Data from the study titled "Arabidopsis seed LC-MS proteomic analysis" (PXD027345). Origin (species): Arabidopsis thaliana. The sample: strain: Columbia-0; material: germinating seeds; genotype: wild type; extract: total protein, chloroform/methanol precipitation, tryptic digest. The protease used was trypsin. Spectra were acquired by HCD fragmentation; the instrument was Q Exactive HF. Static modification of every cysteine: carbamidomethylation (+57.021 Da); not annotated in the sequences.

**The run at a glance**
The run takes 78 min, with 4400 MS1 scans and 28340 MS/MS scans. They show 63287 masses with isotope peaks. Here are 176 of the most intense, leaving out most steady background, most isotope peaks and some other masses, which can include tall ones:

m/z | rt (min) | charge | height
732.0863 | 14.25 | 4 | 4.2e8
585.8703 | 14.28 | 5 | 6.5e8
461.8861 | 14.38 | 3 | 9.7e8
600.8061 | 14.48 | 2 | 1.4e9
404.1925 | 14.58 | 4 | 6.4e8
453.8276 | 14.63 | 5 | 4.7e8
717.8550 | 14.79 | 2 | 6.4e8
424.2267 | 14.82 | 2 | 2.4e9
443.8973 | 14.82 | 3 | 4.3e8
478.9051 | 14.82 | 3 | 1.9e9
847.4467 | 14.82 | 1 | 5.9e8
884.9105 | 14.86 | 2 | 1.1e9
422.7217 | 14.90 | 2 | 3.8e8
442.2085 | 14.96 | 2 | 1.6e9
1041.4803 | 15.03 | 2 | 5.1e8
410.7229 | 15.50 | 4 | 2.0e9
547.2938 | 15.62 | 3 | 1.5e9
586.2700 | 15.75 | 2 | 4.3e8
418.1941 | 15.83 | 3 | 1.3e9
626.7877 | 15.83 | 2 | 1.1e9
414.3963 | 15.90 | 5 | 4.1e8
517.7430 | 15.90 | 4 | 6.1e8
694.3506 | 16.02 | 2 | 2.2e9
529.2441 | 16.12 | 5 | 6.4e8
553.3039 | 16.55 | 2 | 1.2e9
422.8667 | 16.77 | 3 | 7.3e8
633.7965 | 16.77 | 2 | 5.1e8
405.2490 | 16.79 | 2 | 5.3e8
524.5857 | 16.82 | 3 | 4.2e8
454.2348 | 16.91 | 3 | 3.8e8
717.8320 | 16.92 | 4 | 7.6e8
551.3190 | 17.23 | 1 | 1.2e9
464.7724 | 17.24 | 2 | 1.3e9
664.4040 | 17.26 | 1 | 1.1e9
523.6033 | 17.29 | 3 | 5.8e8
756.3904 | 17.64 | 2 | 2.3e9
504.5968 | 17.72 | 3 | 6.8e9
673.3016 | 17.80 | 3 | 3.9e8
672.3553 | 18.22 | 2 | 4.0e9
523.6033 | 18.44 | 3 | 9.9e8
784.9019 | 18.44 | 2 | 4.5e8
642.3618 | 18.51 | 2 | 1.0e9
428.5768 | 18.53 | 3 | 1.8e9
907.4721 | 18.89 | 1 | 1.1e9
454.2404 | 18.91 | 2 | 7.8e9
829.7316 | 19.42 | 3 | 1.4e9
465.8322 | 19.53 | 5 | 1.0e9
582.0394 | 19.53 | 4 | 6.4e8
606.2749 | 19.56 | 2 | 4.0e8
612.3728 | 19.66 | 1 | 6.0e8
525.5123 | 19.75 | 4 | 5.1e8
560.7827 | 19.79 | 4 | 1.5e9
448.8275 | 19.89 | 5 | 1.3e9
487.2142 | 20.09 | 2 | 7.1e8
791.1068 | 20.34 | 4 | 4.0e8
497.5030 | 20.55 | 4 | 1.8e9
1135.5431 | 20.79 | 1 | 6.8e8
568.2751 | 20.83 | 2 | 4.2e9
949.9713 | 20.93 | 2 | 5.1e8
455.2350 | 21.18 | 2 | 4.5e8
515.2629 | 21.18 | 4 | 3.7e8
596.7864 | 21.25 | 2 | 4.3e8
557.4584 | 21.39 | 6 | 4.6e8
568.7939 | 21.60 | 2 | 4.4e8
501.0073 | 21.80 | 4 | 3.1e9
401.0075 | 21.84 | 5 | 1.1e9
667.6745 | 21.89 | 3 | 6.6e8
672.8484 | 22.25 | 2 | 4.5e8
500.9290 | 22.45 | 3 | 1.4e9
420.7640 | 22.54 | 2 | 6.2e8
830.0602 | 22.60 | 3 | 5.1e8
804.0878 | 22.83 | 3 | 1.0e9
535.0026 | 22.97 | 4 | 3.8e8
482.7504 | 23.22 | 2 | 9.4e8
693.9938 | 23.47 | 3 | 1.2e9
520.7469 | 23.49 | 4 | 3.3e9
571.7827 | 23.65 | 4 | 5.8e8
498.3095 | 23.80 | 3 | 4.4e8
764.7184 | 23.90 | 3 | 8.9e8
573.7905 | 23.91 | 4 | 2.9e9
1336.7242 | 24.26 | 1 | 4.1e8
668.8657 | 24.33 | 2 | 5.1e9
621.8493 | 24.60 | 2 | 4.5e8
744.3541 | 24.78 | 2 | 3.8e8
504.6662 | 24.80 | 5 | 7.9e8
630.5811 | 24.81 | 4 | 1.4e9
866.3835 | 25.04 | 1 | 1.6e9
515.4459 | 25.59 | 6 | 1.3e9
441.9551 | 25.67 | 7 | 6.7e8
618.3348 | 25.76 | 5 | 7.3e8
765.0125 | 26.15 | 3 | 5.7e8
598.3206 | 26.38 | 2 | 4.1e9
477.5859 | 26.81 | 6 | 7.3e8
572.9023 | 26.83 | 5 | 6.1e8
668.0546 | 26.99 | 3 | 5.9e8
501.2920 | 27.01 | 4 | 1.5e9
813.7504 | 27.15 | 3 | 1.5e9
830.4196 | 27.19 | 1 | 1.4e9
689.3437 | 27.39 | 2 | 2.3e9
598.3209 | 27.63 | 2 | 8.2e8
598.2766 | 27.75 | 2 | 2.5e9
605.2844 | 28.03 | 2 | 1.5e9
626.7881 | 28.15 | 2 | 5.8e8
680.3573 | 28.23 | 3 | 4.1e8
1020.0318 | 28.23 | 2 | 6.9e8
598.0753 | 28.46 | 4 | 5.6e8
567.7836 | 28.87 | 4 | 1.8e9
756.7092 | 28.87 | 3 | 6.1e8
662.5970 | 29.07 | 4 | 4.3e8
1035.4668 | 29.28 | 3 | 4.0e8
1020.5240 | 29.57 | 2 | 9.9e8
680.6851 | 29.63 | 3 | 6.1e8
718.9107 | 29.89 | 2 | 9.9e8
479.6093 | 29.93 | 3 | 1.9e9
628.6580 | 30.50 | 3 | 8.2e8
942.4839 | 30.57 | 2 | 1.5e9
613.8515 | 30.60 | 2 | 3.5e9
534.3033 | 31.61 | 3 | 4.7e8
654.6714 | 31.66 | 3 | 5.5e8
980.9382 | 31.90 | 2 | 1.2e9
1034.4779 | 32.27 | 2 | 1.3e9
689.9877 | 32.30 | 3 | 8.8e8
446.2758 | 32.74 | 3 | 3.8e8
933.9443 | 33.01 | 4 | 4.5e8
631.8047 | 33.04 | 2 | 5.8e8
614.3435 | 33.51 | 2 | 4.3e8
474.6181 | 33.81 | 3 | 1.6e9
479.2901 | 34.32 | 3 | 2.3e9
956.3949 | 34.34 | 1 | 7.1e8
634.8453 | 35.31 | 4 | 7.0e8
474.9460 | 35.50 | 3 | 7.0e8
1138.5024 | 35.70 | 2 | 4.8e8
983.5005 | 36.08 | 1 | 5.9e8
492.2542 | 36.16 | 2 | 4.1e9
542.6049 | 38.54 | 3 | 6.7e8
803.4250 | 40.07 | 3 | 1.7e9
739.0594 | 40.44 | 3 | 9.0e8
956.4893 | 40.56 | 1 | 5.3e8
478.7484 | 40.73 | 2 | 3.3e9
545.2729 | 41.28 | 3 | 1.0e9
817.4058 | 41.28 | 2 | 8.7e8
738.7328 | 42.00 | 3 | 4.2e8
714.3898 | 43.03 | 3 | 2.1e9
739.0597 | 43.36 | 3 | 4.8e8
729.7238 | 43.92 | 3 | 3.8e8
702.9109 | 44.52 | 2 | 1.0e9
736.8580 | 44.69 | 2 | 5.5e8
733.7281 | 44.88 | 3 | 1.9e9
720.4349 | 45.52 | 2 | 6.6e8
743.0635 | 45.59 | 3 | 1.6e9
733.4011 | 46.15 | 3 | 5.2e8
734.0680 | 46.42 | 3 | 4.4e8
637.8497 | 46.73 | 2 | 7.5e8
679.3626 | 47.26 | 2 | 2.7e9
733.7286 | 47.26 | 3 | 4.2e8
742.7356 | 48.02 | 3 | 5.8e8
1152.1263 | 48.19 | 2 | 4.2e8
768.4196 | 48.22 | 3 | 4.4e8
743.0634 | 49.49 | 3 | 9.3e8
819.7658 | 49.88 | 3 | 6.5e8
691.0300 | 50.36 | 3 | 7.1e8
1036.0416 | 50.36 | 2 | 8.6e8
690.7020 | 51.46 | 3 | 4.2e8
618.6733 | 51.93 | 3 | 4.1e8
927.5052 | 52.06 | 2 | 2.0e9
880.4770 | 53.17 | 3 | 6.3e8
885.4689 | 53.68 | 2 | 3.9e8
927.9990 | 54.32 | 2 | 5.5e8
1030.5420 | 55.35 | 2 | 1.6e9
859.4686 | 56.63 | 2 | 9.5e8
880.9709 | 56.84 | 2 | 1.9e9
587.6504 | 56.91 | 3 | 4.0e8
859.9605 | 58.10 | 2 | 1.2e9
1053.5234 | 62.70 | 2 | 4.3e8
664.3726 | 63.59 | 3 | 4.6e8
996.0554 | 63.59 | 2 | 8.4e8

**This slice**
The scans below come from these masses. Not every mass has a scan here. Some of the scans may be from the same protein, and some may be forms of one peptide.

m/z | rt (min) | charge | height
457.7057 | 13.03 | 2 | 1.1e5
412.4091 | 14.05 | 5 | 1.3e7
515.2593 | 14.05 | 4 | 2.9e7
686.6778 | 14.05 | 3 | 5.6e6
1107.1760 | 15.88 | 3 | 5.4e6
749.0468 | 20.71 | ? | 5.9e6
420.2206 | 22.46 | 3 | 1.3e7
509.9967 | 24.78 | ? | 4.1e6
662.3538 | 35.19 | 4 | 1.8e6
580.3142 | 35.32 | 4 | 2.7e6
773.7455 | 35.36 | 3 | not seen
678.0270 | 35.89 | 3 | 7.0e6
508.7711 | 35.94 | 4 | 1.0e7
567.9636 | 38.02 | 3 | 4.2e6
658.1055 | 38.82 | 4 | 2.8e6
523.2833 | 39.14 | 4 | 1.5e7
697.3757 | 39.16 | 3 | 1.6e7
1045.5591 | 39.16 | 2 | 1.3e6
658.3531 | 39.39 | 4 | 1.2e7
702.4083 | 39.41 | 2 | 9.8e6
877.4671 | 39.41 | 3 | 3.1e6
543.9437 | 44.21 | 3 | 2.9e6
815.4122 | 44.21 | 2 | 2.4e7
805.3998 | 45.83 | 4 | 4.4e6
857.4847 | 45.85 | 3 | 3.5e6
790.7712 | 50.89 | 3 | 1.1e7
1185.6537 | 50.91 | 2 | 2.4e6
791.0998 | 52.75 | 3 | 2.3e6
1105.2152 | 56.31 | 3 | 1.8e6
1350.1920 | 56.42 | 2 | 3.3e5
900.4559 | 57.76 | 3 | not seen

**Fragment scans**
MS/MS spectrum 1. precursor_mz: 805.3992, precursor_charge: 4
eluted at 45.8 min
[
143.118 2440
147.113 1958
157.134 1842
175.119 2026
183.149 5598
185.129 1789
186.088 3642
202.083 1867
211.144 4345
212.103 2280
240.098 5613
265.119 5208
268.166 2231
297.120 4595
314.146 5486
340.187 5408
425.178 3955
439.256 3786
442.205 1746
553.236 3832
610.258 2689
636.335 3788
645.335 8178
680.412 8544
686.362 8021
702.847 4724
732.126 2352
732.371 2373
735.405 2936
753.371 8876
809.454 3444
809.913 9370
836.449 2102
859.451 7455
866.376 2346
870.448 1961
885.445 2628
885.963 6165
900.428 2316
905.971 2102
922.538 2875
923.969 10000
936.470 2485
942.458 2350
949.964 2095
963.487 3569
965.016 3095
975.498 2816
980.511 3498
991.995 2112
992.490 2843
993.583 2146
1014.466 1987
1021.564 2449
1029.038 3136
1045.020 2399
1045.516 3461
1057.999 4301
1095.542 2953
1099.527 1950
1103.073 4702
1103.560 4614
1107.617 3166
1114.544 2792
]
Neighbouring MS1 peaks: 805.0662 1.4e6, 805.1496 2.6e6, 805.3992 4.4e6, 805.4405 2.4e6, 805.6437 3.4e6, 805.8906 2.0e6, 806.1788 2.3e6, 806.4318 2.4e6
Match: EYPPAVAAEVTYDASEFKGDKDGGFQLLAK selected as M+2
Chance of being right: 0.60
Protein: SOUL heme-binding family protein (SOUL-1, F4IRX7), if the peptide is right
Interpreted peaks: 147.11 y1; 265.12 a2; 870.45 y16^2; 905.97 y17^2; 963.49 y18^2; 975.50 y28^3; 1045.02 y19^2; 1045.52 y19^2 M+1; 1095.54 y20^2

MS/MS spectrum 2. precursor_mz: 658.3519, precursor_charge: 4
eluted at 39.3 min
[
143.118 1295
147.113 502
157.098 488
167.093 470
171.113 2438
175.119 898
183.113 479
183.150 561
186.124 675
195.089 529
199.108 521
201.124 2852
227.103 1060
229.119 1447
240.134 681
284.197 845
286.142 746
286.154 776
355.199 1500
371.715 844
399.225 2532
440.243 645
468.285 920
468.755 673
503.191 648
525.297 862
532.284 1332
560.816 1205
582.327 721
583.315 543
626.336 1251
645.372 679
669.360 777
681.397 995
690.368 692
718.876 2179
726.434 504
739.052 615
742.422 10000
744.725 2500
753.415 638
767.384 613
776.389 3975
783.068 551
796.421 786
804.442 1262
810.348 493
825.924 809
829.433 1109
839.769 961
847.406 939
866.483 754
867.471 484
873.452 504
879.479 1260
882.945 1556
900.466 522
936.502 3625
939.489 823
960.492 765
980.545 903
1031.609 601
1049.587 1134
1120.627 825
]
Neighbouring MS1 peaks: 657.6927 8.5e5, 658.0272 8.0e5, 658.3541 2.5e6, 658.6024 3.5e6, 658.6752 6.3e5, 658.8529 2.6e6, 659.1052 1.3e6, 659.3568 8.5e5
Match: LGLDPEKINVN[+0.9840]GGAMAIGHPLGATGAR
Chance of being right: 0.99
Protein: 3-ketoacyl-CoA thiolase 2, peroxisomal (PED1, Q56WD9)
Interpreted peaks: 143.12 a2; 167.09 int. GH-CO; 171.11 b2; 175.12 y1; 195.09 int. GH; 199.11 int. PE-CO; 201.12 int. LD-CO; 227.10 int. PE; 229.12 int. LD; 284.20 b3; 286.14 int. GLD; 286.15 y3-NH3; 355.20 int. PEK; 371.72 y8^2; 399.23 b4; 440.24 y9^2; 468.29 int. PEKI; 468.76 y10^2; 525.30 y11^2; 532.28 y6; 560.82 y12^2; 582.33 int. PEKIN; 626.34 b12^2; 645.37 y7; 669.36 y21^3; 681.40 int. PEKINV; 690.37 b14^2; 718.88 y16^2; 742.42 y8; 744.73 y23^3; 753.42 b7; 767.38 y17-H2O^2; 776.39 y17^2; 783.07 y24^3; 825.92 y18^2; 839.77 y26^3; 879.48 y9; 882.95 y19^2; 936.50 y10; 939.49 y20^2; 980.55 b9; 1049.59 y11; 1120.63 y12

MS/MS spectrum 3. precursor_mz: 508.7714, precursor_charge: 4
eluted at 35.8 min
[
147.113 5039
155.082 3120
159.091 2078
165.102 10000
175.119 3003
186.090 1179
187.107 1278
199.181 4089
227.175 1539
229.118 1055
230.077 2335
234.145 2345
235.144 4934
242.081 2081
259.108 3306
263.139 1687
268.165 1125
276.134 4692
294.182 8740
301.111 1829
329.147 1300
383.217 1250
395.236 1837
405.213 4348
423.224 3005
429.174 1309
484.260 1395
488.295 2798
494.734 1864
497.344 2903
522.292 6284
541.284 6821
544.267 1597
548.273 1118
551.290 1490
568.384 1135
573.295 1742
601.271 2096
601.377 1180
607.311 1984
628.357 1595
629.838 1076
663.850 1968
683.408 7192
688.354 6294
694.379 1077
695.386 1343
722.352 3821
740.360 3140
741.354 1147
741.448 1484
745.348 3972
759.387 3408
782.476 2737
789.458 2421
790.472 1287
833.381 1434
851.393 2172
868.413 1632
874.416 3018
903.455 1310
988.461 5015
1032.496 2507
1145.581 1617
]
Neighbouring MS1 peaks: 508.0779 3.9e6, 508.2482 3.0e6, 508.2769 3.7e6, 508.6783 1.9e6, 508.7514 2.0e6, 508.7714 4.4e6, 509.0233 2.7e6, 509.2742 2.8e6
Match: KLAALADVYVNDAFGTAHR
Chance of being right: 0.99
Protein: Phosphoglycerate kinase 3, cytosolic (PGK3, Q9SAJ4)
Interpreted peaks: 175.12 y1; 276.13 int. AFG; 329.15 int. VND; 383.22 y3; 484.26 y4; 494.73 y9^2; 497.34 b5; 541.28 y5; 544.27 y10^2; 568.38 b6; 663.85 b13-H2O^2; 683.41 b7; 688.35 y6; 759.39 y7; 782.48 b8; 874.42 y8; 988.46 y9

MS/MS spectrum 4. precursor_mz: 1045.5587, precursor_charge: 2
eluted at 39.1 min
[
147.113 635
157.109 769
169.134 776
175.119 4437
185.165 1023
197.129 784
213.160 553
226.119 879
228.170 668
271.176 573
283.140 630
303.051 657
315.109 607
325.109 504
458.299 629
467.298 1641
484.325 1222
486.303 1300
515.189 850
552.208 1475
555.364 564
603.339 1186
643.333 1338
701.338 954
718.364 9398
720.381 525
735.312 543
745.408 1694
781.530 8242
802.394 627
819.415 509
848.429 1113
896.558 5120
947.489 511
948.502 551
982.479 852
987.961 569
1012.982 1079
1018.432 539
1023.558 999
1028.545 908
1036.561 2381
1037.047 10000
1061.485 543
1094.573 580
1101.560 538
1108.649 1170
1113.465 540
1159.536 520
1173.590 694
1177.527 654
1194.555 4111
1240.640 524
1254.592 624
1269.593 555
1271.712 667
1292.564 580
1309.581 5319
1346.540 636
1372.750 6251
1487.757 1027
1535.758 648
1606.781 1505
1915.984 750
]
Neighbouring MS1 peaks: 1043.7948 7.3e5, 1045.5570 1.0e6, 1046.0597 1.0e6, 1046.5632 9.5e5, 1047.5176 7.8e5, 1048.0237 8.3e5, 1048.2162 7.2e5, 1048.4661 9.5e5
Match: RGNFKDTYPDDLLAPVLR
Chance of being right: 0.99
Protein: 3-ketoacyl-CoA thiolase 2, peroxisomal (PED1, Q56WD9)
Interpreted peaks: 157.11 y1-H2O; 169.13 int. PV-CO; 175.12 y1; 185.17 int. VL-CO; 197.13 int. PV; 213.16 int. VL; 271.18 y2-NH3; 467.30 y4-NH3; 484.33 y4; 555.36 y5; 603.34 b5; 701.34 b6-NH3; 718.36 b6; 781.53 y7; 802.39 b7-NH3; 819.42 b7; 896.56 y8; 982.48 b8; 1036.56 parent-H2O^2; 1037.05 parent-NH3^2; 1108.65 y10; 1177.53 b10-NH3; 1194.56 b10; 1271.71 y11; 1292.56 b11-NH3; 1309.58 b11; 1372.75 y12; 1487.76 y13; 1535.76 b13; 1606.78 b14; 1915.98 b17

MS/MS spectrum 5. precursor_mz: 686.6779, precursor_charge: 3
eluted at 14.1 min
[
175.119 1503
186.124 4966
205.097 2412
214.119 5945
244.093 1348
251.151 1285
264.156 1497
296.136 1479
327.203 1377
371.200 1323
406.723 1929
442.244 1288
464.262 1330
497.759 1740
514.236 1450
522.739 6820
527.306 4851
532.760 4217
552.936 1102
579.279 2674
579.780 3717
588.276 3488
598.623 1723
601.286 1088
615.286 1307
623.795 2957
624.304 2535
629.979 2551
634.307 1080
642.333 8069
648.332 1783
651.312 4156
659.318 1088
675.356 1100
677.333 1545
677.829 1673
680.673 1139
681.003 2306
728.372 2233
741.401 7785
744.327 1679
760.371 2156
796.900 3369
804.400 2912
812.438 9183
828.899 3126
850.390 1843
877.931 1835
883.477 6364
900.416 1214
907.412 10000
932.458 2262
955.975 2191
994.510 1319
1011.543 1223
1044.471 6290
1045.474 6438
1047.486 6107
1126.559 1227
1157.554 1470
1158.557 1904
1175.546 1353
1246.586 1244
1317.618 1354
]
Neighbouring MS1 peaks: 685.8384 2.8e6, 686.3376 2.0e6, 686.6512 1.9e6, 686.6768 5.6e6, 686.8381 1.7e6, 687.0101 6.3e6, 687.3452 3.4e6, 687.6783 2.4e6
Match: FGVSRQEQDQAAVDSHRK
Chance of being right: 0.99
Protein: 3-ketoacyl-CoA thiolase 2, peroxisomal (PED1, Q56WD9)
Interpreted peaks: 205.10 b2; 244.09 int. QD; 264.16 y4^2; 371.20 y6^2; 406.72 y7^2; 442.24 y8^2; 497.76 y9-NH3^2; 527.31 y4; 588.28 b10^2; 615.29 b11-NH3^2; 623.80 b11^2; 642.33 y5; 659.32 b12^2; 675.36 b6; 680.67 parent-H2O^3; 681.00 parent-NH3^3; 741.40 y6; 804.40 b7; 812.44 y7; 877.93 y15^2; 883.48 y8; 932.46 b8; 955.98 y17^2; 994.51 y9-NH3; 1011.54 y9; 1047.49 b9; 1126.56 y10; 1175.55 b10; 1246.59 b11; 1317.62 b12

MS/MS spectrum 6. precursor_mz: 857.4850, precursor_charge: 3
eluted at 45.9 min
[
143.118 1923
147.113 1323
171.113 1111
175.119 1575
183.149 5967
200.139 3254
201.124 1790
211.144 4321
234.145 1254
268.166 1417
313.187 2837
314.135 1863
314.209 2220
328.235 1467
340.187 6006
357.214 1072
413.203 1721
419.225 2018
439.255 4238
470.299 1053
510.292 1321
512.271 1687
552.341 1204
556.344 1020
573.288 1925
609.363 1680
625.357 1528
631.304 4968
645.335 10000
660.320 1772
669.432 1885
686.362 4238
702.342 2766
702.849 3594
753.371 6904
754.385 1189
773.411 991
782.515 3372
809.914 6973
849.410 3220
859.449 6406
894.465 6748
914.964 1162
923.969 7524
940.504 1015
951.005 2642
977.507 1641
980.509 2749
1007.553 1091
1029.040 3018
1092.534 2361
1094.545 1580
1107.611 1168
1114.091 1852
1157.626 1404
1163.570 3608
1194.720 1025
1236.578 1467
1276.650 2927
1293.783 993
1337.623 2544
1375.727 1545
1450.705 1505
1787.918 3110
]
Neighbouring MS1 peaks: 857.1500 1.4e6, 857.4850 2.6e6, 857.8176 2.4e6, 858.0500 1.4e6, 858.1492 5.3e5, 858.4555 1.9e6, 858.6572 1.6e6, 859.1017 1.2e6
Match: AKGVSLLLPTDVVIADKFAPDANSK selected as M+1
Chance of being right: 0.99
Protein: Phosphoglycerate kinase 3, cytosolic (PGK3, Q9SAJ4)
Interpreted peaks: 147.11 y1; 200.14 b2; 234.15 y2; 314.14 int. PTD; 314.21 int. SLL; 357.21 int. GVSL; 413.20 int. PTDV; 419.23 y4; 512.27 int. PTDVV; 556.34 b6; 573.29 y11-H2O^2; 625.36 int. PTDVVI; 631.30 y6; 669.43 b7; 702.34 y7; 782.52 b8; 849.41 y8; 894.47 y17^2; 951.01 y18^2; 977.51 y9; 1007.55 y19^2; 1092.53 y10; 1107.61 y21^2; 1163.57 y11; 1194.72 b12; 1276.65 y12; 1293.78 b13; 1375.73 y13; 1787.92 y17

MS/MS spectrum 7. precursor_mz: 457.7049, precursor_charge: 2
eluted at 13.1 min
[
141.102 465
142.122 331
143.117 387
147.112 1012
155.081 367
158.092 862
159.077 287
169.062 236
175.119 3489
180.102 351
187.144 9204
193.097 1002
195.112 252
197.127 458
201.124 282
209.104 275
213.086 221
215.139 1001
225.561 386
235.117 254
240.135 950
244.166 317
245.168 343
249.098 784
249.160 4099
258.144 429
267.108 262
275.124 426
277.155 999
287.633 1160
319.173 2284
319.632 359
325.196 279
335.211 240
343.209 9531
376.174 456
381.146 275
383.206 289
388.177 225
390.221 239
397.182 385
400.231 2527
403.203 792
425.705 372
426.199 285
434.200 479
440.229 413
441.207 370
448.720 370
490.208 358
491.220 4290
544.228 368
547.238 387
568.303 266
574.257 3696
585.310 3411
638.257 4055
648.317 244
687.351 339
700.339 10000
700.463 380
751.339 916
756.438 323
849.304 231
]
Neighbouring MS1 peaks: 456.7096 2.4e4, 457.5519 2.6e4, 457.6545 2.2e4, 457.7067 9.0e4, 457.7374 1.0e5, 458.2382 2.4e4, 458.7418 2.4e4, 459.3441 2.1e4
Match: YLM[+15.9949]GN[+0.9840]GSR
Chance of being right: 0.99
Protein: Phosphoglycerate kinase 3, cytosolic (PGK3, Q9SAJ4)
Interpreted peaks: 158.09 y1-NH3; 175.12 y1; 249.16 a2; 277.16 b2; 287.63 y6-CH4SO^2; 319.17 y3; 319.63 y6^2; 376.17 y7^2; 425.71 parent-CH4SO^2; 434.20 y4; 491.22 y5; 574.26 y6-CH4SO; 638.26 y6; 751.34 y7

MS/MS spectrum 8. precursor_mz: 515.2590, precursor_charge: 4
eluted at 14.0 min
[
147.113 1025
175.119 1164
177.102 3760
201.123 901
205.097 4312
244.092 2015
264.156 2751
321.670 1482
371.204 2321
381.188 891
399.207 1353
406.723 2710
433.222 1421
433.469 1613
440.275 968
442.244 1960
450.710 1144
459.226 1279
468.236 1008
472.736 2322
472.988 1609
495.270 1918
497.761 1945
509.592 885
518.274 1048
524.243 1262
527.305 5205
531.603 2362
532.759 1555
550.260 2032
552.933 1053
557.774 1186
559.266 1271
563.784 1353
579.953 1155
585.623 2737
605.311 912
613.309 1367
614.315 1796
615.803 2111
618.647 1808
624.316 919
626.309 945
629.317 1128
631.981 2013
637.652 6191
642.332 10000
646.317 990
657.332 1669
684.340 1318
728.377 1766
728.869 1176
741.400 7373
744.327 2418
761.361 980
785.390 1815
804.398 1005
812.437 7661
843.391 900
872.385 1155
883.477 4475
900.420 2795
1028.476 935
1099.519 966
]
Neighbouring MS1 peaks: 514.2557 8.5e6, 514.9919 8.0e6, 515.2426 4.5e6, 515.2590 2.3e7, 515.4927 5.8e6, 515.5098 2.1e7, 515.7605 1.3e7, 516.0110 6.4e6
Same neutral mass as scan 5, in a different charge state and at about the same time. Shared peaks include that scan's y4^2, y5, y6, y6^2, y7, y7^2, y8 and y8^2.
Match: FGVSRQEQDQAAVDSHRK
Chance of being right: 0.99
Protein: 3-ketoacyl-CoA thiolase 2, peroxisomal (PED1, Q56WD9)
Interpreted peaks: 147.11 y1; 177.10 a2; 205.10 b2; 244.09 int. QD; 264.16 y4^2; 321.67 y5^2; 371.20 y6^2; 406.72 y7^2; 440.28 y3; 442.24 y8^2; 497.76 y9-NH3^2; 524.24 b9^2; 527.31 y4; 563.78 y10^2; 585.62 y15^3; 618.65 y16^3; 624.32 y5-H2O; 637.65 y17^3; 642.33 y5; 741.40 y6; 804.40 b7; 812.44 y7; 883.48 y8

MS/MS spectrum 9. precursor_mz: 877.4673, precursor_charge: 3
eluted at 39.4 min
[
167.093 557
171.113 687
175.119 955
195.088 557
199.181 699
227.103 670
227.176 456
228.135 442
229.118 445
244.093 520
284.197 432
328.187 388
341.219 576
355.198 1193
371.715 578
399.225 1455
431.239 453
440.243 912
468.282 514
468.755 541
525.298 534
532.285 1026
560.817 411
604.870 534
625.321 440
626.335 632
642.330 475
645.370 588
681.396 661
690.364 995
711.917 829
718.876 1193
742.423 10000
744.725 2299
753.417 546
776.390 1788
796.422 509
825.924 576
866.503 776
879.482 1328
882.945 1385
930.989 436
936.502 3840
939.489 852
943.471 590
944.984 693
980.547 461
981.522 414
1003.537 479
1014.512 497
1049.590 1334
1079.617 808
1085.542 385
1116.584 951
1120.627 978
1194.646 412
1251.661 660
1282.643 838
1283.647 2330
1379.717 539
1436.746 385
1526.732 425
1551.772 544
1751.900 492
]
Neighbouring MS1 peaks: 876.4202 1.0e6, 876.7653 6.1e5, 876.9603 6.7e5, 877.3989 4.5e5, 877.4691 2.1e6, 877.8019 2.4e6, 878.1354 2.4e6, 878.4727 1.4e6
The same neutral mass as scan 2, at another charge and at about the same time. Recurring here: scan 2's y11^2, y12, y12^2, y16^2, y17^2, y18^2, y19^2 and y20^2.
Match: LGLDPEKINVN[+0.9840]GGAMAIGHPLGATGAR
Chance of being right: 0.99
Protein: 3-ketoacyl-CoA thiolase 2, peroxisomal (PED1, Q56WD9)
Interpreted peaks: 167.09 int. GH-CO; 171.11 b2; 175.12 y1; 195.09 int. GH; 227.10 int. PE; 228.14 int. IN; 229.12 int. LD; 284.20 b3; 355.20 int. PEK; 371.72 y8^2; 399.23 b4; 431.24 y9-H2O^2; 440.24 y9^2; 468.28 int. PEKI; 468.76 y10^2; 525.30 y11^2; 532.29 y6; 560.82 y12^2; 625.32 b6; 626.34 b12^2; 645.37 y7; 681.40 int. PEKINV; 690.36 b14^2; 718.88 y16^2; 742.42 y8; 753.42 b7; 776.39 y17^2; 825.92 y18^2; 866.50 b8; 879.48 y9; 882.95 y19^2; 936.50 y10; 939.49 y20^2; 944.98 b19^2; 980.55 b9; 1003.54 y21^2; 1049.59 y11; 1079.62 b10; 1116.58 y23^2; 1120.63 y12; 1194.65 b11; 1251.66 b12; 1379.72 b14; 1436.75 y16; 1551.77 y17; 1751.90 b18

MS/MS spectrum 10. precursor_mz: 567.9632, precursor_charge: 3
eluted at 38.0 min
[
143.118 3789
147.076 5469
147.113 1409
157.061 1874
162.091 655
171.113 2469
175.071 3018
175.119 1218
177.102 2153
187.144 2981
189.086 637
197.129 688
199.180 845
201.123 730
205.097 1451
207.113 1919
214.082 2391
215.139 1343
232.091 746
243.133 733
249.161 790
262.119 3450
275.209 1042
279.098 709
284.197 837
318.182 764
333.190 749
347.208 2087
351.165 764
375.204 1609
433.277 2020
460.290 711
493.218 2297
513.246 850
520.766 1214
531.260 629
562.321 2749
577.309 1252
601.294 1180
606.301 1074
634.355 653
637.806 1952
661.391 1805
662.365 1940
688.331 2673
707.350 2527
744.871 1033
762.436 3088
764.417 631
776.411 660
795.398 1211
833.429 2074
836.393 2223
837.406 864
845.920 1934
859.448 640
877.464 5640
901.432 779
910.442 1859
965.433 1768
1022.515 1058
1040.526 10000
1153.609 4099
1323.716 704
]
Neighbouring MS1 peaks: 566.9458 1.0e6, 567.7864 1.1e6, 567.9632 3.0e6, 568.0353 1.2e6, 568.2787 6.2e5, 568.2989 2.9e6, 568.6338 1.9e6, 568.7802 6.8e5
Match: SSGFGLIYDTVESAKK
Chance of being right: 0.99
Protein: Small ribosomal subunit protein eS24z (RPS24A, Q9SS17)
Interpreted peaks: 143.12 int. GL-CO; 147.08 a2; 147.11 y1; 157.06 b2-H2O; 171.11 int. GL; 175.07 b2; 177.10 int. GF-CO; 201.12 int. TV; 205.10 int. GF; 214.08 b3-H2O; 232.09 b3; 262.12 int. GFG; 275.21 y2; 279.10 int. YD; 284.20 int. GLI; 318.18 int. FGL; 375.20 int. GFGL; 433.28 y4; 520.77 y9^2; 531.26 b6-H2O; 562.32 y5; 577.31 y10^2; 661.39 y6; 662.37 y12^2; 762.44 y7; 859.45 y8-H2O; 877.46 y8; 1022.52 y9-H2O; 1040.53 y9; 1153.61 y10; 1323.72 y12

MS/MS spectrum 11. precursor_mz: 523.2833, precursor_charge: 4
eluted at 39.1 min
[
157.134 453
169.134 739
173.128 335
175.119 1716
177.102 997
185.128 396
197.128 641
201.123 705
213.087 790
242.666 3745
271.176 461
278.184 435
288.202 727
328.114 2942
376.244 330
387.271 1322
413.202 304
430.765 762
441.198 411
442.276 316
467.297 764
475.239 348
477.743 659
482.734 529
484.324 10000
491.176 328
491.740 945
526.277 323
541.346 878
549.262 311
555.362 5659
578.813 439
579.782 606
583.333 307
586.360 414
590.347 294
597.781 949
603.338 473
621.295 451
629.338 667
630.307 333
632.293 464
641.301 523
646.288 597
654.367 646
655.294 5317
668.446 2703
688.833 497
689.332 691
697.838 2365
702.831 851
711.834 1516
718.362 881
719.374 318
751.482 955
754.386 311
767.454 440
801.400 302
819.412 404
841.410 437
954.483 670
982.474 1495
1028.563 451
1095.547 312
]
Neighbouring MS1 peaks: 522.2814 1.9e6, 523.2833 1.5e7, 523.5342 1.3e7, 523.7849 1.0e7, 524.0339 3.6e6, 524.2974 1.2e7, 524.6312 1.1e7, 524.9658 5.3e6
The same neutral mass as scan 4, in a different charge state and at about the same time. Recurring here: scan 4's b5, b6, b7, b8, y1, y4 and y5.
Match: RGNFKDTYPDDLLAPVLR
Chance of being right: 0.99
Protein: 3-ketoacyl-CoA thiolase 2, peroxisomal (PED1, Q56WD9)
Interpreted peaks: 157.13 int. LA-CO; 169.13 int. PV-CO; 175.12 y1; 185.13 int. LA; 197.13 int. PV; 213.09 int. PD; 242.67 y4^2; 271.18 y2-NH3; 278.18 y5^2; 288.20 y2; 328.11 int. PDD; 387.27 y3; 441.20 int. PDDL; 467.30 y4-NH3; 475.24 b4; 482.73 b8-H2O^2; 484.32 y4; 491.18 int. YPDD; 491.74 b8^2; 555.36 y5; 597.78 b10^2; 603.34 b5; 646.29 b11-H2O^2; 655.29 b11^2; 668.45 y6; 702.83 b12-H2O^2; 711.83 b12^2; 718.36 b6; 801.40 b7-H2O; 819.41 b7; 954.48 a8; 982.47 b8

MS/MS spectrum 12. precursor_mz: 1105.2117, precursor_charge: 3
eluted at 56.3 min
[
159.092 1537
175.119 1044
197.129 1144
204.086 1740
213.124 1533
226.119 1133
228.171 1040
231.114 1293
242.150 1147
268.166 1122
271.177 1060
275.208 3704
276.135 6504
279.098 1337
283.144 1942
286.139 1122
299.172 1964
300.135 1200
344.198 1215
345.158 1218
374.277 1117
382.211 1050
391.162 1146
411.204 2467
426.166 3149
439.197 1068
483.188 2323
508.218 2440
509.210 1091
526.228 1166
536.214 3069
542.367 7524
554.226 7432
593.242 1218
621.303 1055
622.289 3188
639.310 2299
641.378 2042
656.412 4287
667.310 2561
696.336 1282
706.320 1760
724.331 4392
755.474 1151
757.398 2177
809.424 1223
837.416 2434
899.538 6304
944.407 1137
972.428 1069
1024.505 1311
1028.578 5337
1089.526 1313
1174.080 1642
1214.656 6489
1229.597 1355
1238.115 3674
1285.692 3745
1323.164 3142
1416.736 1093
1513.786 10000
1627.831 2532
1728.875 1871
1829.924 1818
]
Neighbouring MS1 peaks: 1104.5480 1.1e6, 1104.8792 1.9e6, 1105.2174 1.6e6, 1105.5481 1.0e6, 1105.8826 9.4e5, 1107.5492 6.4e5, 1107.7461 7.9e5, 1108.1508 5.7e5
Match: AGFYDIGIGAGLESMTTNPMAWEGSVNPAVKK selected as M+2
Chance of being right: 0.99
Protein: 3-ketoacyl-CoA thiolase 2, peroxisomal (PED1, Q56WD9)
Interpreted peaks: 159.09 immonium W; 228.17 int. VK; 242.15 int. IGA; 268.17 int. PAV; 275.21 y2; 276.14 b3; 279.10 int. YD; 286.14 int. DIG; 299.17 int. GIGA; 374.28 y3; 382.21 int. VNPA; 411.20 a4; 426.17 int. FYD; 439.20 b4; 483.19 int. GFYD; 526.23 a5; 536.21 b5-H2O; 542.37 y5; 554.23 b5; 656.41 y6; 667.31 b6; 696.34 a7; 706.32 b7-H2O; 724.33 b7; 755.47 y7; 757.40 y14^2; 809.42 a8; 837.42 b8; 899.54 y9; 1024.51 y19^2; 1028.58 y10; 1174.08 y22^2; 1214.66 y11; 1229.60 y24-NH3^2; 1238.12 y24^2; 1285.69 y12; 1323.16 y26^2; 1416.74 y13; 1513.79 y14; 1627.83 y15; 1728.88 y16; 1829.92 y17

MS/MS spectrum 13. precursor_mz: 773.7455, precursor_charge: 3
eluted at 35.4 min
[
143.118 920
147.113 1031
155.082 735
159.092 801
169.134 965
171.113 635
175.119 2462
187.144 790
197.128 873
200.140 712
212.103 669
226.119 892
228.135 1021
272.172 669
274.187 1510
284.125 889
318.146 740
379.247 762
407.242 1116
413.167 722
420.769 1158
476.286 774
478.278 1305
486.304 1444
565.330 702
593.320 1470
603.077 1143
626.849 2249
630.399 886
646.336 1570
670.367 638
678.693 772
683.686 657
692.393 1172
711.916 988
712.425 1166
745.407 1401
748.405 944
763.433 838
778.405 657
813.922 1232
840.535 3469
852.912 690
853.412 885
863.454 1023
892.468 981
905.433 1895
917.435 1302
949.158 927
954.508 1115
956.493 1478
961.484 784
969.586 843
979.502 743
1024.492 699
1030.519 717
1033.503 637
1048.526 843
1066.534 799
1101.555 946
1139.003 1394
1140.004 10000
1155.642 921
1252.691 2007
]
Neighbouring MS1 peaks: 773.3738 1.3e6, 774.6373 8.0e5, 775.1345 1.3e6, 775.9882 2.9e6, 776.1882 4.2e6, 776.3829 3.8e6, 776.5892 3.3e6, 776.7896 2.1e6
Match: GVLHWVAESSPGEEPIKVEVR selected as M+1
Chance of being right: 0.99
Protein: Glutamine--tRNA ligase, cytoplasmic (OVA9, Q8W4F3)
Interpreted peaks: 143.12 int. VA-CO; 155.08 int. PG; 159.09 immonium W; 171.11 int. VA; 175.12 y1; 274.19 y2; 284.13 int. PGE; 379.25 a4; 407.24 b4; 413.17 int. PGEE; 420.77 y7^2; 476.29 y8-H2O^2; 565.33 a5; 593.32 b5; 626.85 y11^2; 630.40 y5; 670.37 y12^2; 683.69 y18^3; 692.39 b6; 745.41 b7-H2O; 763.43 b7; 778.41 y14^2; 813.92 y15^2; 840.54 y7; 863.45 y16^2; 892.47 b8; 956.49 y17^2; 961.48 b9-H2O; 969.59 y8; 979.50 b9; 1048.53 b10-H2O; 1066.53 b10; 1155.64 y10; 1252.69 y11

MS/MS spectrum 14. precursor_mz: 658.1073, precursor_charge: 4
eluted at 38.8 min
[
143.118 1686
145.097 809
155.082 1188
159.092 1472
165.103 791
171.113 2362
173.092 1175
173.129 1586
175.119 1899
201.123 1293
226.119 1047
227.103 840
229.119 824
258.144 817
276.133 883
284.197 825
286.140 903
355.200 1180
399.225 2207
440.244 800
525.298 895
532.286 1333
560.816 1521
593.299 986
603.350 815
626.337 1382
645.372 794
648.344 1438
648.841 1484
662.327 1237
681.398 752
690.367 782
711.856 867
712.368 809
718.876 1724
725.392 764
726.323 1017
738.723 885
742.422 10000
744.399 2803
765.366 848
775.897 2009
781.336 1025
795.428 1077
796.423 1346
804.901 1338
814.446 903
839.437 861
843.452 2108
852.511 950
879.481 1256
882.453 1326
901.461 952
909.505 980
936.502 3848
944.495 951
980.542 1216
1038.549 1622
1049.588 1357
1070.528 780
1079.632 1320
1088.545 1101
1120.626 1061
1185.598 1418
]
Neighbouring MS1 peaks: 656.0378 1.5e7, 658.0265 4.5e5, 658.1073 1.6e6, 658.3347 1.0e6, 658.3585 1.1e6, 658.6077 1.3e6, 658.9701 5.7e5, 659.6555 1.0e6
Compared with scan 2, this peptide measures about 0.98 Da lighter. The peaks in common include that scan's y9, y9^2, y10, y11, y11^2, y12, y12^2 and y16^2. Moved by the same mass, divided by the ion's charge: scan 2's y17^2 to 775.90, y19^2 to 882.45, y23^3 to 744.40, y26^3 to 839.44.
Match: LGLDPEKINVNGGAMAIGHPLGATGAR
Chance of being right: 0.99
Protein: 3-ketoacyl-CoA thiolase 2, peroxisomal (PED1, Q56WD9)
Interpreted peaks: 143.12 a2; 145.10 int. AT-CO; 155.08 int. AT-H2O; 171.11 b2; 173.09 int. AT; 175.12 y1; 201.12 int. LD-CO; 227.10 int. PE; 229.12 int. LD; 258.14 int. EK; 284.20 b3; 286.14 int. GLD; 355.20 int. PEK; 399.23 b4; 440.24 y9^2; 525.30 y11^2; 532.29 y6; 560.82 y12^2; 626.34 y13^2; 645.37 y7; 681.40 int. PEKINV; 690.37 y15^2; 718.88 y16^2; 725.39 y8-NH3; 742.42 y8; 744.40 y23^3; 775.90 y17^2; 839.44 y26^3; 879.48 y9; 882.45 y19^2; 936.50 y10; 944.50 b19^2; 980.54 b9; 1049.59 y11; 1120.63 y12

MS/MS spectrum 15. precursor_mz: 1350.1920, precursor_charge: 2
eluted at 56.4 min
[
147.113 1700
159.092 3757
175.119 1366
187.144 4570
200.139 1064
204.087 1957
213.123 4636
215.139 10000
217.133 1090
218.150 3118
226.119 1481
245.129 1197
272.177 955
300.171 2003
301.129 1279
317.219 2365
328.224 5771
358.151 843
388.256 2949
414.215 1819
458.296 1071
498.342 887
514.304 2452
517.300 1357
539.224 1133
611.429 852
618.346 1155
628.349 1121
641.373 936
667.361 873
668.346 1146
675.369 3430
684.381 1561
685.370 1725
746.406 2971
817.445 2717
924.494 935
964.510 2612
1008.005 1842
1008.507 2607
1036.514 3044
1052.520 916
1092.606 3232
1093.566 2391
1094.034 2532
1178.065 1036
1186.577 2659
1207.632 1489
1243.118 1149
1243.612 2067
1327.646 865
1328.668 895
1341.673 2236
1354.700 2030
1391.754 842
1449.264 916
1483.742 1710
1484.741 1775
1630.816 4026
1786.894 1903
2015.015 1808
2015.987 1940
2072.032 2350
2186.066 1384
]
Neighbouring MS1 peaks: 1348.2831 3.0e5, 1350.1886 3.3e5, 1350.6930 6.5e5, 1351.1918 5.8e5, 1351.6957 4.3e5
Match: TIIWNGPMGVFEFDKFAAGTEAVAK
Chance of being right: 0.99
Protein: Phosphoglycerate kinase 3, cytosolic (PGK3, Q9SAJ4)
Interpreted peaks: 147.11 y1; 159.09 immonium W; 187.14 a2; 200.14 y2-H2O; 215.14 b2; 218.15 y2; 272.18 int. IW-CO; 300.17 int. IW; 301.13 int. WN; 317.22 y3; 328.22 b3; 358.15 int. WNG; 388.26 y4; 414.22 int. IWN; 514.30 b4; 517.30 y5; 618.35 y6; 628.35 b5; 667.36 b6-H2O; 668.35 b6-NH3; 675.37 y7; 685.37 b6; 746.41 y8; 817.45 y9; 964.51 y10; 1008.01 y19^2; 1008.51 y19^2 M+1; 1036.51 y20^2; 1052.52 b10-NH3; 1092.61 y11; 1178.07 y22-NH3^2; 1186.58 y22^2; 1207.63 y12; 1243.12 y23^2; 1243.61 y23^2 M+1; 1327.65 b12-H2O; 1341.67 parent-NH3^2; 1354.70 y13; 1483.74 y14; 1484.74 y14 M+1; 1630.82 y15; 1786.89 y17; 2015.02 y19; 2072.03 y20; 2186.07 y21

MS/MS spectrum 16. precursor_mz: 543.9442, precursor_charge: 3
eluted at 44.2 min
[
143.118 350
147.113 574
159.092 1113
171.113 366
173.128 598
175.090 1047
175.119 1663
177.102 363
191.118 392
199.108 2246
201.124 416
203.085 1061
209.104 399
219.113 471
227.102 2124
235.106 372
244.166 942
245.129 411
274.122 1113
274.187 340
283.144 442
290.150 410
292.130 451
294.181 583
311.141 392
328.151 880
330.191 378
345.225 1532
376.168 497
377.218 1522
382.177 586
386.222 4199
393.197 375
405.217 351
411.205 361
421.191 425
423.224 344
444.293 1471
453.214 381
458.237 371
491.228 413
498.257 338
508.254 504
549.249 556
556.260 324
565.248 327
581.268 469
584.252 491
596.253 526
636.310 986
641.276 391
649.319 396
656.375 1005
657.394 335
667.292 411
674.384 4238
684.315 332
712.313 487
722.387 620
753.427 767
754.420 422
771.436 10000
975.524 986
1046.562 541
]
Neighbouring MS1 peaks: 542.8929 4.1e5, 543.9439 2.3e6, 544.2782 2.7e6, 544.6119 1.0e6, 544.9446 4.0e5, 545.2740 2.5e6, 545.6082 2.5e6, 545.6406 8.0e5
Match: MAAFYAGFPETVAVR
Chance of being right: 0.99
Protein: 3-ketoacyl-CoA thiolase 2, peroxisomal (PED1, Q56WD9)
Interpreted peaks: 143.12 int. VA-CO; 171.11 int. VA; 173.13 int. TV-CO; 175.09 a2; 175.12 y1; 191.12 int. AF-CO; 199.11 int. PE-CO; 201.12 int. TV; 203.09 b2; 219.11 int. AF; 227.10 int. PE; 235.11 int. YA; 245.13 int. FP; 274.12 b3; 274.19 y2; 283.14 int. FY-CO; 290.15 int. AAF; 292.13 int. YAG; 311.14 int. FY; 328.15 int. PET; 345.23 y3; 377.22 y7-H2O^2; 382.18 int. AFY; 386.22 y7^2; 393.20 a4; 421.19 b4; 444.29 y4; 453.21 int. AAFY; 498.26 int. PETVA; 556.26 a5; 584.25 b5; 656.38 y6-H2O; 674.38 y6; 684.32 a7; 712.31 b7; 753.43 y7-H2O; 771.44 y7; 975.52 y9; 1046.56 y10

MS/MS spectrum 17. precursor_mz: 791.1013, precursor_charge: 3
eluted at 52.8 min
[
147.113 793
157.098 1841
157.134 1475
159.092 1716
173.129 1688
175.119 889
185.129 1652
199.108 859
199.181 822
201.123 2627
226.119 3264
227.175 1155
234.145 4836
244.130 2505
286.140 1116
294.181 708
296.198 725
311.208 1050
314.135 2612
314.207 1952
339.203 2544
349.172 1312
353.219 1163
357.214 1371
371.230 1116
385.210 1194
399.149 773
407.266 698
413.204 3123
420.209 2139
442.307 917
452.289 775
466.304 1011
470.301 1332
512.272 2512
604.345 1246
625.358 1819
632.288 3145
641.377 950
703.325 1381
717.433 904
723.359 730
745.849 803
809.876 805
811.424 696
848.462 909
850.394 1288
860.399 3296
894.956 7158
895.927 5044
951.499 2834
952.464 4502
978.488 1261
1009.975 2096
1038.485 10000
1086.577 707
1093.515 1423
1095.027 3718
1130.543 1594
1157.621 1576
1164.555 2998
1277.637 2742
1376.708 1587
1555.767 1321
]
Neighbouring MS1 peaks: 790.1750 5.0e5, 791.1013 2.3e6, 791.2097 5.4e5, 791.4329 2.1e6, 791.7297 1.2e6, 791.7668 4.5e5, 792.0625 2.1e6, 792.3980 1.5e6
Match: GVSLLLPTDVVIADKFAPDAN[+0.9840]SK
Chance of being right: 0.99
Protein: Phosphoglycerate kinase 3, cytosolic (PGK3, Q9SAJ4) (or a close relative)
Interpreted peaks: 147.11 y1; 157.10 b2; 157.13 int. IA-CO; 173.13 int. SL-CO; 185.13 int. IA; 199.11 int. PT; 199.18 int. LL-CO; 201.12 int. SL; 226.12 b3-H2O; 227.18 int. LL; 234.15 y2; 244.13 b3; 296.20 int. SLL-H2O; 314.14 int. PTD; 314.21 int. SLL; 339.20 b4-H2O; 349.17 y3; 357.21 b4; 399.15 int. PDAN[+0.9840]; 413.20 int. PTDV; 420.21 y4; 452.29 b5-H2O; 470.30 b5; 512.27 int. PTDVV; 625.36 int. PTDVVI; 632.29 y6; 703.33 y7; 850.39 y8; 894.96 y17^2; 951.50 y18^2; 978.49 y9; 1093.52 y10; 1164.56 y11; 1277.64 y12; 1376.71 y13

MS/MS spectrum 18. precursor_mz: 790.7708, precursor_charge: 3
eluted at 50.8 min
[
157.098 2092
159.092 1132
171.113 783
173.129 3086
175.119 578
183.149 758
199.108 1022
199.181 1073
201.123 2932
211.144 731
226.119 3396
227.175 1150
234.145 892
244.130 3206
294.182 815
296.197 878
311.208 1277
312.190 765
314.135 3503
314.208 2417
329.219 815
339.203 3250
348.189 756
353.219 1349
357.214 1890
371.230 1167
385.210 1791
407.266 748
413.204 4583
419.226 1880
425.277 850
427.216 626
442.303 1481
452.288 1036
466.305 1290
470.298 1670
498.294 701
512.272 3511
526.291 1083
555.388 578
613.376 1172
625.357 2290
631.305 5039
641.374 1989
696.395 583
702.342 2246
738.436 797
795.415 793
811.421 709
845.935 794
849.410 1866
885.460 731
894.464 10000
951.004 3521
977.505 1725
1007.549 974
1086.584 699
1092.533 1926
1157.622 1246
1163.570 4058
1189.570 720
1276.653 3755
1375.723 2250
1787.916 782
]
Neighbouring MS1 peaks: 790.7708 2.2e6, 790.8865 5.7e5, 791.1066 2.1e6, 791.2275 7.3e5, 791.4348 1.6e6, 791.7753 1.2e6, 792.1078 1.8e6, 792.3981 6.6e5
Against scan 17, this peptide measures about 0.99 Da lighter. The peaks in common include that scan's b2, b3, b4, b5 and y2. Moved by the same mass: that scan's y3 to 348.19, y4 to 419.23, y6 to 631.31, y7 to 702.34, y8 to 849.41.
Match: GVSLLLPTDVVIADKFAPDANSK
Chance of being right: 0.99
Protein: Phosphoglycerate kinase 3, cytosolic (PGK3, Q9SAJ4) (or a close relative)
Interpreted peaks: 157.10 b2; 171.11 int. PT-CO; 173.13 int. SL-CO; 183.15 int. LP-CO; 199.11 int. PT; 199.18 int. LL-CO; 201.12 int. SL; 211.14 int. LP; 226.12 b3-H2O; 227.18 int. LL; 234.15 y2; 244.13 b3; 294.18 int. LPT-H2O; 296.20 int. SLL-H2O; 312.19 int. LPT; 314.14 int. PTD; 314.21 int. SLL; 329.22 a4; 339.20 b4-H2O; 348.19 y3; 357.21 b4; 413.20 int. PTDV; 419.23 y4; 425.28 int. LLPT; 427.22 int. LPTD; 442.30 a5; 452.29 b5-H2O; 470.30 b5; 512.27 int. PTDVV; 625.36 int. PTDVVI; 631.31 y6; 702.34 y7; 795.42 y15^2; 845.94 y16^2; 849.41 y8; 885.46 y17-H2O^2; 894.46 y17^2; 951.00 y18^2; 977.51 y9; 1007.55 y19^2; 1092.53 y10; 1163.57 y11; 1276.65 y12; 1375.72 y13; 1787.92 y17

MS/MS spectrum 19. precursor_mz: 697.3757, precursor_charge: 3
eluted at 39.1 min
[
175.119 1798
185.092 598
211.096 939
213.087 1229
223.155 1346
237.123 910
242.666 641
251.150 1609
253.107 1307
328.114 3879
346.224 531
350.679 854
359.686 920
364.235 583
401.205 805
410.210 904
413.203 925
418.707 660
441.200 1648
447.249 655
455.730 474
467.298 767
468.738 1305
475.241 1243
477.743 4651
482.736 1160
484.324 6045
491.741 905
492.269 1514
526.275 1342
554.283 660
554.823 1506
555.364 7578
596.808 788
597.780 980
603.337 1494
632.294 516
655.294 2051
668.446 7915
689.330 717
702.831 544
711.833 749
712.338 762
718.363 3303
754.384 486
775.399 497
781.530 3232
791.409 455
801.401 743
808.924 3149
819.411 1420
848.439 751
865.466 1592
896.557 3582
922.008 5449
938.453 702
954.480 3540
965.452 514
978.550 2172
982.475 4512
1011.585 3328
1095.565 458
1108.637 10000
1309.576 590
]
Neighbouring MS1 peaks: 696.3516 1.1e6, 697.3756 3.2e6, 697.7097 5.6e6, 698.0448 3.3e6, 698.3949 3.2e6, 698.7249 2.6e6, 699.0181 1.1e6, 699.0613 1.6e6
The same neutral mass as scan 11, in a different charge state and at about the same time. Shared peaks include that scan's b10^2, b11^2, b12^2, y1, y4, y4^2, y5 and y6.
Match: RGNFKDTYPDDLLAPVLR
Chance of being right: 0.99
Protein: 3-ketoacyl-CoA thiolase 2, peroxisomal (PED1, Q56WD9)
Interpreted peaks: 175.12 y1; 185.09 int. PD-CO; 213.09 int. PD; 242.67 y4^2; 328.11 int. PDD; 350.68 b6-H2O^2; 359.69 b6^2; 401.21 b7-H2O^2; 410.21 b7^2; 441.20 int. PDDL; 447.25 a4; 467.30 y4-NH3; 475.24 b4; 482.74 b8-H2O^2; 484.32 y4; 491.74 b8^2; 554.28 int. PDDLL; 554.82 y10^2; 555.36 y5; 597.78 b10^2; 603.34 b5; 655.29 b11^2; 668.45 y6; 702.83 b12-H2O^2; 711.83 b12^2; 712.34 b12^2 M+1; 718.36 b6; 781.53 y7; 801.40 b7-H2O; 819.41 b7; 896.56 y8; 954.48 a8; 965.45 b8-NH3; 982.48 b8; 1011.59 y9; 1108.64 y10; 1309.58 b11

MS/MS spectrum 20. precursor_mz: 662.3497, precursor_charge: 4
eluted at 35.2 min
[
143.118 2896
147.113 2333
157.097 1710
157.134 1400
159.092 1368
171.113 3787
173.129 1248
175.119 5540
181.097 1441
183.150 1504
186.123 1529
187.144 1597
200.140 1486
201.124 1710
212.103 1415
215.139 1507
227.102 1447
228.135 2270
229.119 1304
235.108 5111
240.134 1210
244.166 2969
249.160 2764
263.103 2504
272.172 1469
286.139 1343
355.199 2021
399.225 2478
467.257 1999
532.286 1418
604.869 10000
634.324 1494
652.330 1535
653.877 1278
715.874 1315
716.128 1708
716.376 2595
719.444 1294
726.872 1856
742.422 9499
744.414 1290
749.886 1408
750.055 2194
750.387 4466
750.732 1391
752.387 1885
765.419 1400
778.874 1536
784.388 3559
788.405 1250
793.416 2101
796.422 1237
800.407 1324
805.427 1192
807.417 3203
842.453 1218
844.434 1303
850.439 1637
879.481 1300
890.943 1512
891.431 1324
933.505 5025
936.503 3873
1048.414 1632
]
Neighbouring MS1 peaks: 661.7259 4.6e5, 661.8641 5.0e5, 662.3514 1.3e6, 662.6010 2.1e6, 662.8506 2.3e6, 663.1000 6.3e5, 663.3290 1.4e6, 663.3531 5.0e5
Relative to scan 9, the neutral mass is about 15.99 Da heavier. Shared peaks include scan 9's b2, b4, y1, y6, y8, y9 and y10. Moved by the same mass, divided by the ion's charge: that scan's y16^2 to 726.87, y17^2 to 784.39, y19^2 to 890.94.
Match: LGLDPEKINVN[+0.9840]GGAM[+15.9949]AIGHPLGATGAR
Chance of being right: 0.90
Protein: 3-ketoacyl-CoA thiolase 2, peroxisomal (PED1, Q56WD9)
Interpreted peaks: 143.12 a2; 171.11 b2; 175.12 y1; 286.14 int. GLD; 355.20 int. PEK; 399.23 b4; 532.29 y6; 726.87 y16^2; 742.42 y8; 750.06 y23^3; 750.39 y23^3 M+1; 752.39 y17-CH4SO^2; 784.39 y17^2; 788.41 y24^3; 879.48 y9; 890.94 y19^2; 936.50 y10

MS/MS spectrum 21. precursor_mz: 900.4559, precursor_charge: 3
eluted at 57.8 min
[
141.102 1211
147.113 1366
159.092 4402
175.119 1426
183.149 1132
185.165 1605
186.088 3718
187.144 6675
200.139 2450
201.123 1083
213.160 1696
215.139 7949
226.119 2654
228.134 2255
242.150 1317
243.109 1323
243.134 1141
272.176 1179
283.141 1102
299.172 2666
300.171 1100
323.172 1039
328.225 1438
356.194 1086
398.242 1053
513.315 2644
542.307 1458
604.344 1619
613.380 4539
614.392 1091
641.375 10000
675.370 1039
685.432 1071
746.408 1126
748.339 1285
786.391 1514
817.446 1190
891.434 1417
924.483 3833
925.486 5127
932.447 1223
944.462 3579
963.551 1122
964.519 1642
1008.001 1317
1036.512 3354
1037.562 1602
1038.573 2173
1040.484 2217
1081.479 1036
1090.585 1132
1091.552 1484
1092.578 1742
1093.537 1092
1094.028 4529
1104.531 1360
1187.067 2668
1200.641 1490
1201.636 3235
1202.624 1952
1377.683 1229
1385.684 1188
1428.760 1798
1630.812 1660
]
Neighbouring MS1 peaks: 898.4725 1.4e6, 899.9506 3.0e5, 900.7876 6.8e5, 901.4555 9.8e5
Same neutral mass as scan 15, in a different charge state. Shared peaks include that scan's y1, y7, y8, y9, y10, y15, y19^2 and y20^2.
Match: TIIWNGPMGVFEFDKFAAGTEAVAK
Chance of being right: 0.90
Protein: Phosphoglycerate kinase 3, cytosolic (PGK3, Q9SAJ4)
Interpreted peaks: 147.11 y1; 159.09 immonium W; 187.14 a2; 200.14 y2-H2O; 201.12 y2-NH3; 215.14 b2; 242.15 int. AVA; 328.23 b3; 675.37 y7; 746.41 y8; 817.45 y9; 964.52 y10; 1008.00 y19^2; 1036.51 y20^2; 1093.54 y21^2; 1630.81 y15

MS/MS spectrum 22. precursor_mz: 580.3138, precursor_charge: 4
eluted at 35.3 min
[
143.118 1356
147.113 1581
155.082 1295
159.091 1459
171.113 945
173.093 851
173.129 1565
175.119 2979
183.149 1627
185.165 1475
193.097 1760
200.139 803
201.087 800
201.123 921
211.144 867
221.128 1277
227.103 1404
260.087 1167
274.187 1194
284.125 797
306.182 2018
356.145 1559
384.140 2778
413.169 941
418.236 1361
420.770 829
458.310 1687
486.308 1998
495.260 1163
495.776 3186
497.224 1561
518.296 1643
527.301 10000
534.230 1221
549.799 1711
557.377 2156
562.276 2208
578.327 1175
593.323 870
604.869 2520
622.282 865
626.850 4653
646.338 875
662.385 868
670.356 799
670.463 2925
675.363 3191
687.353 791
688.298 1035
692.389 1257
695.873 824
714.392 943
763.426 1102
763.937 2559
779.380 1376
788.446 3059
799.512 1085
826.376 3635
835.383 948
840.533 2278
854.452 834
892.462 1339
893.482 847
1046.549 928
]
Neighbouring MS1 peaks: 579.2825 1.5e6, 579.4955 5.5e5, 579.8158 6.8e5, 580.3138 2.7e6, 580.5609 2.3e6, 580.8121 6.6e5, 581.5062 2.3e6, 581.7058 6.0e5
Match: GVLHWVAESSPGEEPIKVEVR
Chance of being right: 0.99
Protein: Glutamine--tRNA ligase, cytoplasmic (OVA9, Q8W4F3)
Interpreted peaks: 159.09 immonium W; 175.12 y1; 274.19 y2; 284.13 int. PGE; 356.15 int. EEP; 413.17 int. PGEE; 418.24 y11^3; 420.77 y7^2; 578.33 y10^2; 593.32 b5; 626.85 y11^2; 692.39 b6; 763.43 b7; 779.38 b15-H2O^2; 840.53 y7; 854.45 y16-H2O^2; 892.46 b8

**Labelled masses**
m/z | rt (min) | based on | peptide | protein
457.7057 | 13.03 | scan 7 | YLM[+15.9949]GN[+0.9840]GSR | PGK3
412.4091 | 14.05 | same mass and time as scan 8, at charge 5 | FGVSRQEQDQAAVDSHRK | PED1
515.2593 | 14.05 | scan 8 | FGVSRQEQDQAAVDSHRK | PED1
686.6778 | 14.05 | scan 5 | FGVSRQEQDQAAVDSHRK | PED1
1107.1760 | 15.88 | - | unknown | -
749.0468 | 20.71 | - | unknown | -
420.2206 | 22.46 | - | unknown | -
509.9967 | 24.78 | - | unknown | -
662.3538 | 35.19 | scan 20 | LGLDPEKINVN[+0.9840]GGAM[+15.9949]AIGHPLGATGAR | PED1
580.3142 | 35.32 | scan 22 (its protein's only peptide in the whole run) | GVLHWVAESSPGEEPIKVEVR | OVA9 (rests on one peptide)
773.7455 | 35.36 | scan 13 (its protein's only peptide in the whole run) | GVLHWVAESSPGEEPIKVEVR selected as M+1 | OVA9 (rests on one peptide)
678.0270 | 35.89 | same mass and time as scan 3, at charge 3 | KLAALADVYVNDAFGTAHR | PGK3
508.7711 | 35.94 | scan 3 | KLAALADVYVNDAFGTAHR | PGK3
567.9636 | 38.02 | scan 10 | SSGFGLIYDTVESAKK | RPS24A
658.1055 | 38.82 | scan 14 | LGLDPEKINVNGGAMAIGHPLGATGAR | PED1
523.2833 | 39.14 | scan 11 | RGNFKDTYPDDLLAPVLR | PED1
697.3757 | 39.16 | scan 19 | RGNFKDTYPDDLLAPVLR | PED1
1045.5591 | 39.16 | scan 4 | RGNFKDTYPDDLLAPVLR | PED1
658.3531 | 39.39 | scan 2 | LGLDPEKINVN[+0.9840]GGAMAIGHPLGATGAR | PED1
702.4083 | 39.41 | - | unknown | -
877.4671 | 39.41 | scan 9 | LGLDPEKINVN[+0.9840]GGAMAIGHPLGATGAR | PED1
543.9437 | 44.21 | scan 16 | MAAFYAGFPETVAVR | PED1
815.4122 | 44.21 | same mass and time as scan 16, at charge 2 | MAAFYAGFPETVAVR | PED1
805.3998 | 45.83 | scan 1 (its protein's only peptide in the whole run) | EYPPAVAAEVTYDASEFKGDKDGGFQLLAK selected as M+2 (uncertain) | SOUL-1, if the peptide is right (rests on one peptide)
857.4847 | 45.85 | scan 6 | AKGVSLLLPTDVVIADKFAPDANSK selected as M+1 | PGK3
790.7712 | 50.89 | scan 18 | GVSLLLPTDVVIADKFAPDANSK | PGK3 (or a close relative)
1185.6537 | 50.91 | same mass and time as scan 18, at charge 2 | GVSLLLPTDVVIADKFAPDANSK | PGK3 (or a close relative)
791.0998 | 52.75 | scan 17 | GVSLLLPTDVVIADKFAPDAN[+0.9840]SK | PGK3 (or a close relative)
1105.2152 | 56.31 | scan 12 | AGFYDIGIGAGLESMTTNPMAWEGSVNPAVKK selected as M+2 | PED1
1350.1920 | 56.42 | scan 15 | TIIWNGPMGVFEFDKFAAGTEAVAK | PGK3
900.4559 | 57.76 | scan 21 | TIIWNGPMGVFEFDKFAAGTEAVAK | PGK3

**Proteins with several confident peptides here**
- Scans 2, 4, 5, 8, 9, 11, 12, 14, 16, 19 and 20: 5 peptides of 3-ketoacyl-CoA thiolase 2, peroxisomal (PED1, Q56WD9). These scans cover residues 67-84, 118-132, 154-185, 207-224 and 375-401 of its 462 residues.
- Scans 3, 6, 7, 15, 17, 18 and 21: 5 peptides of Phosphoglycerate kinase 3, cytosolic (PGK3, Q9SAJ4). These scans cover residues 51-58, 137-155, 260-284 and 317-341 of its 401 residues. 1 of the peptides could also come from a close relative.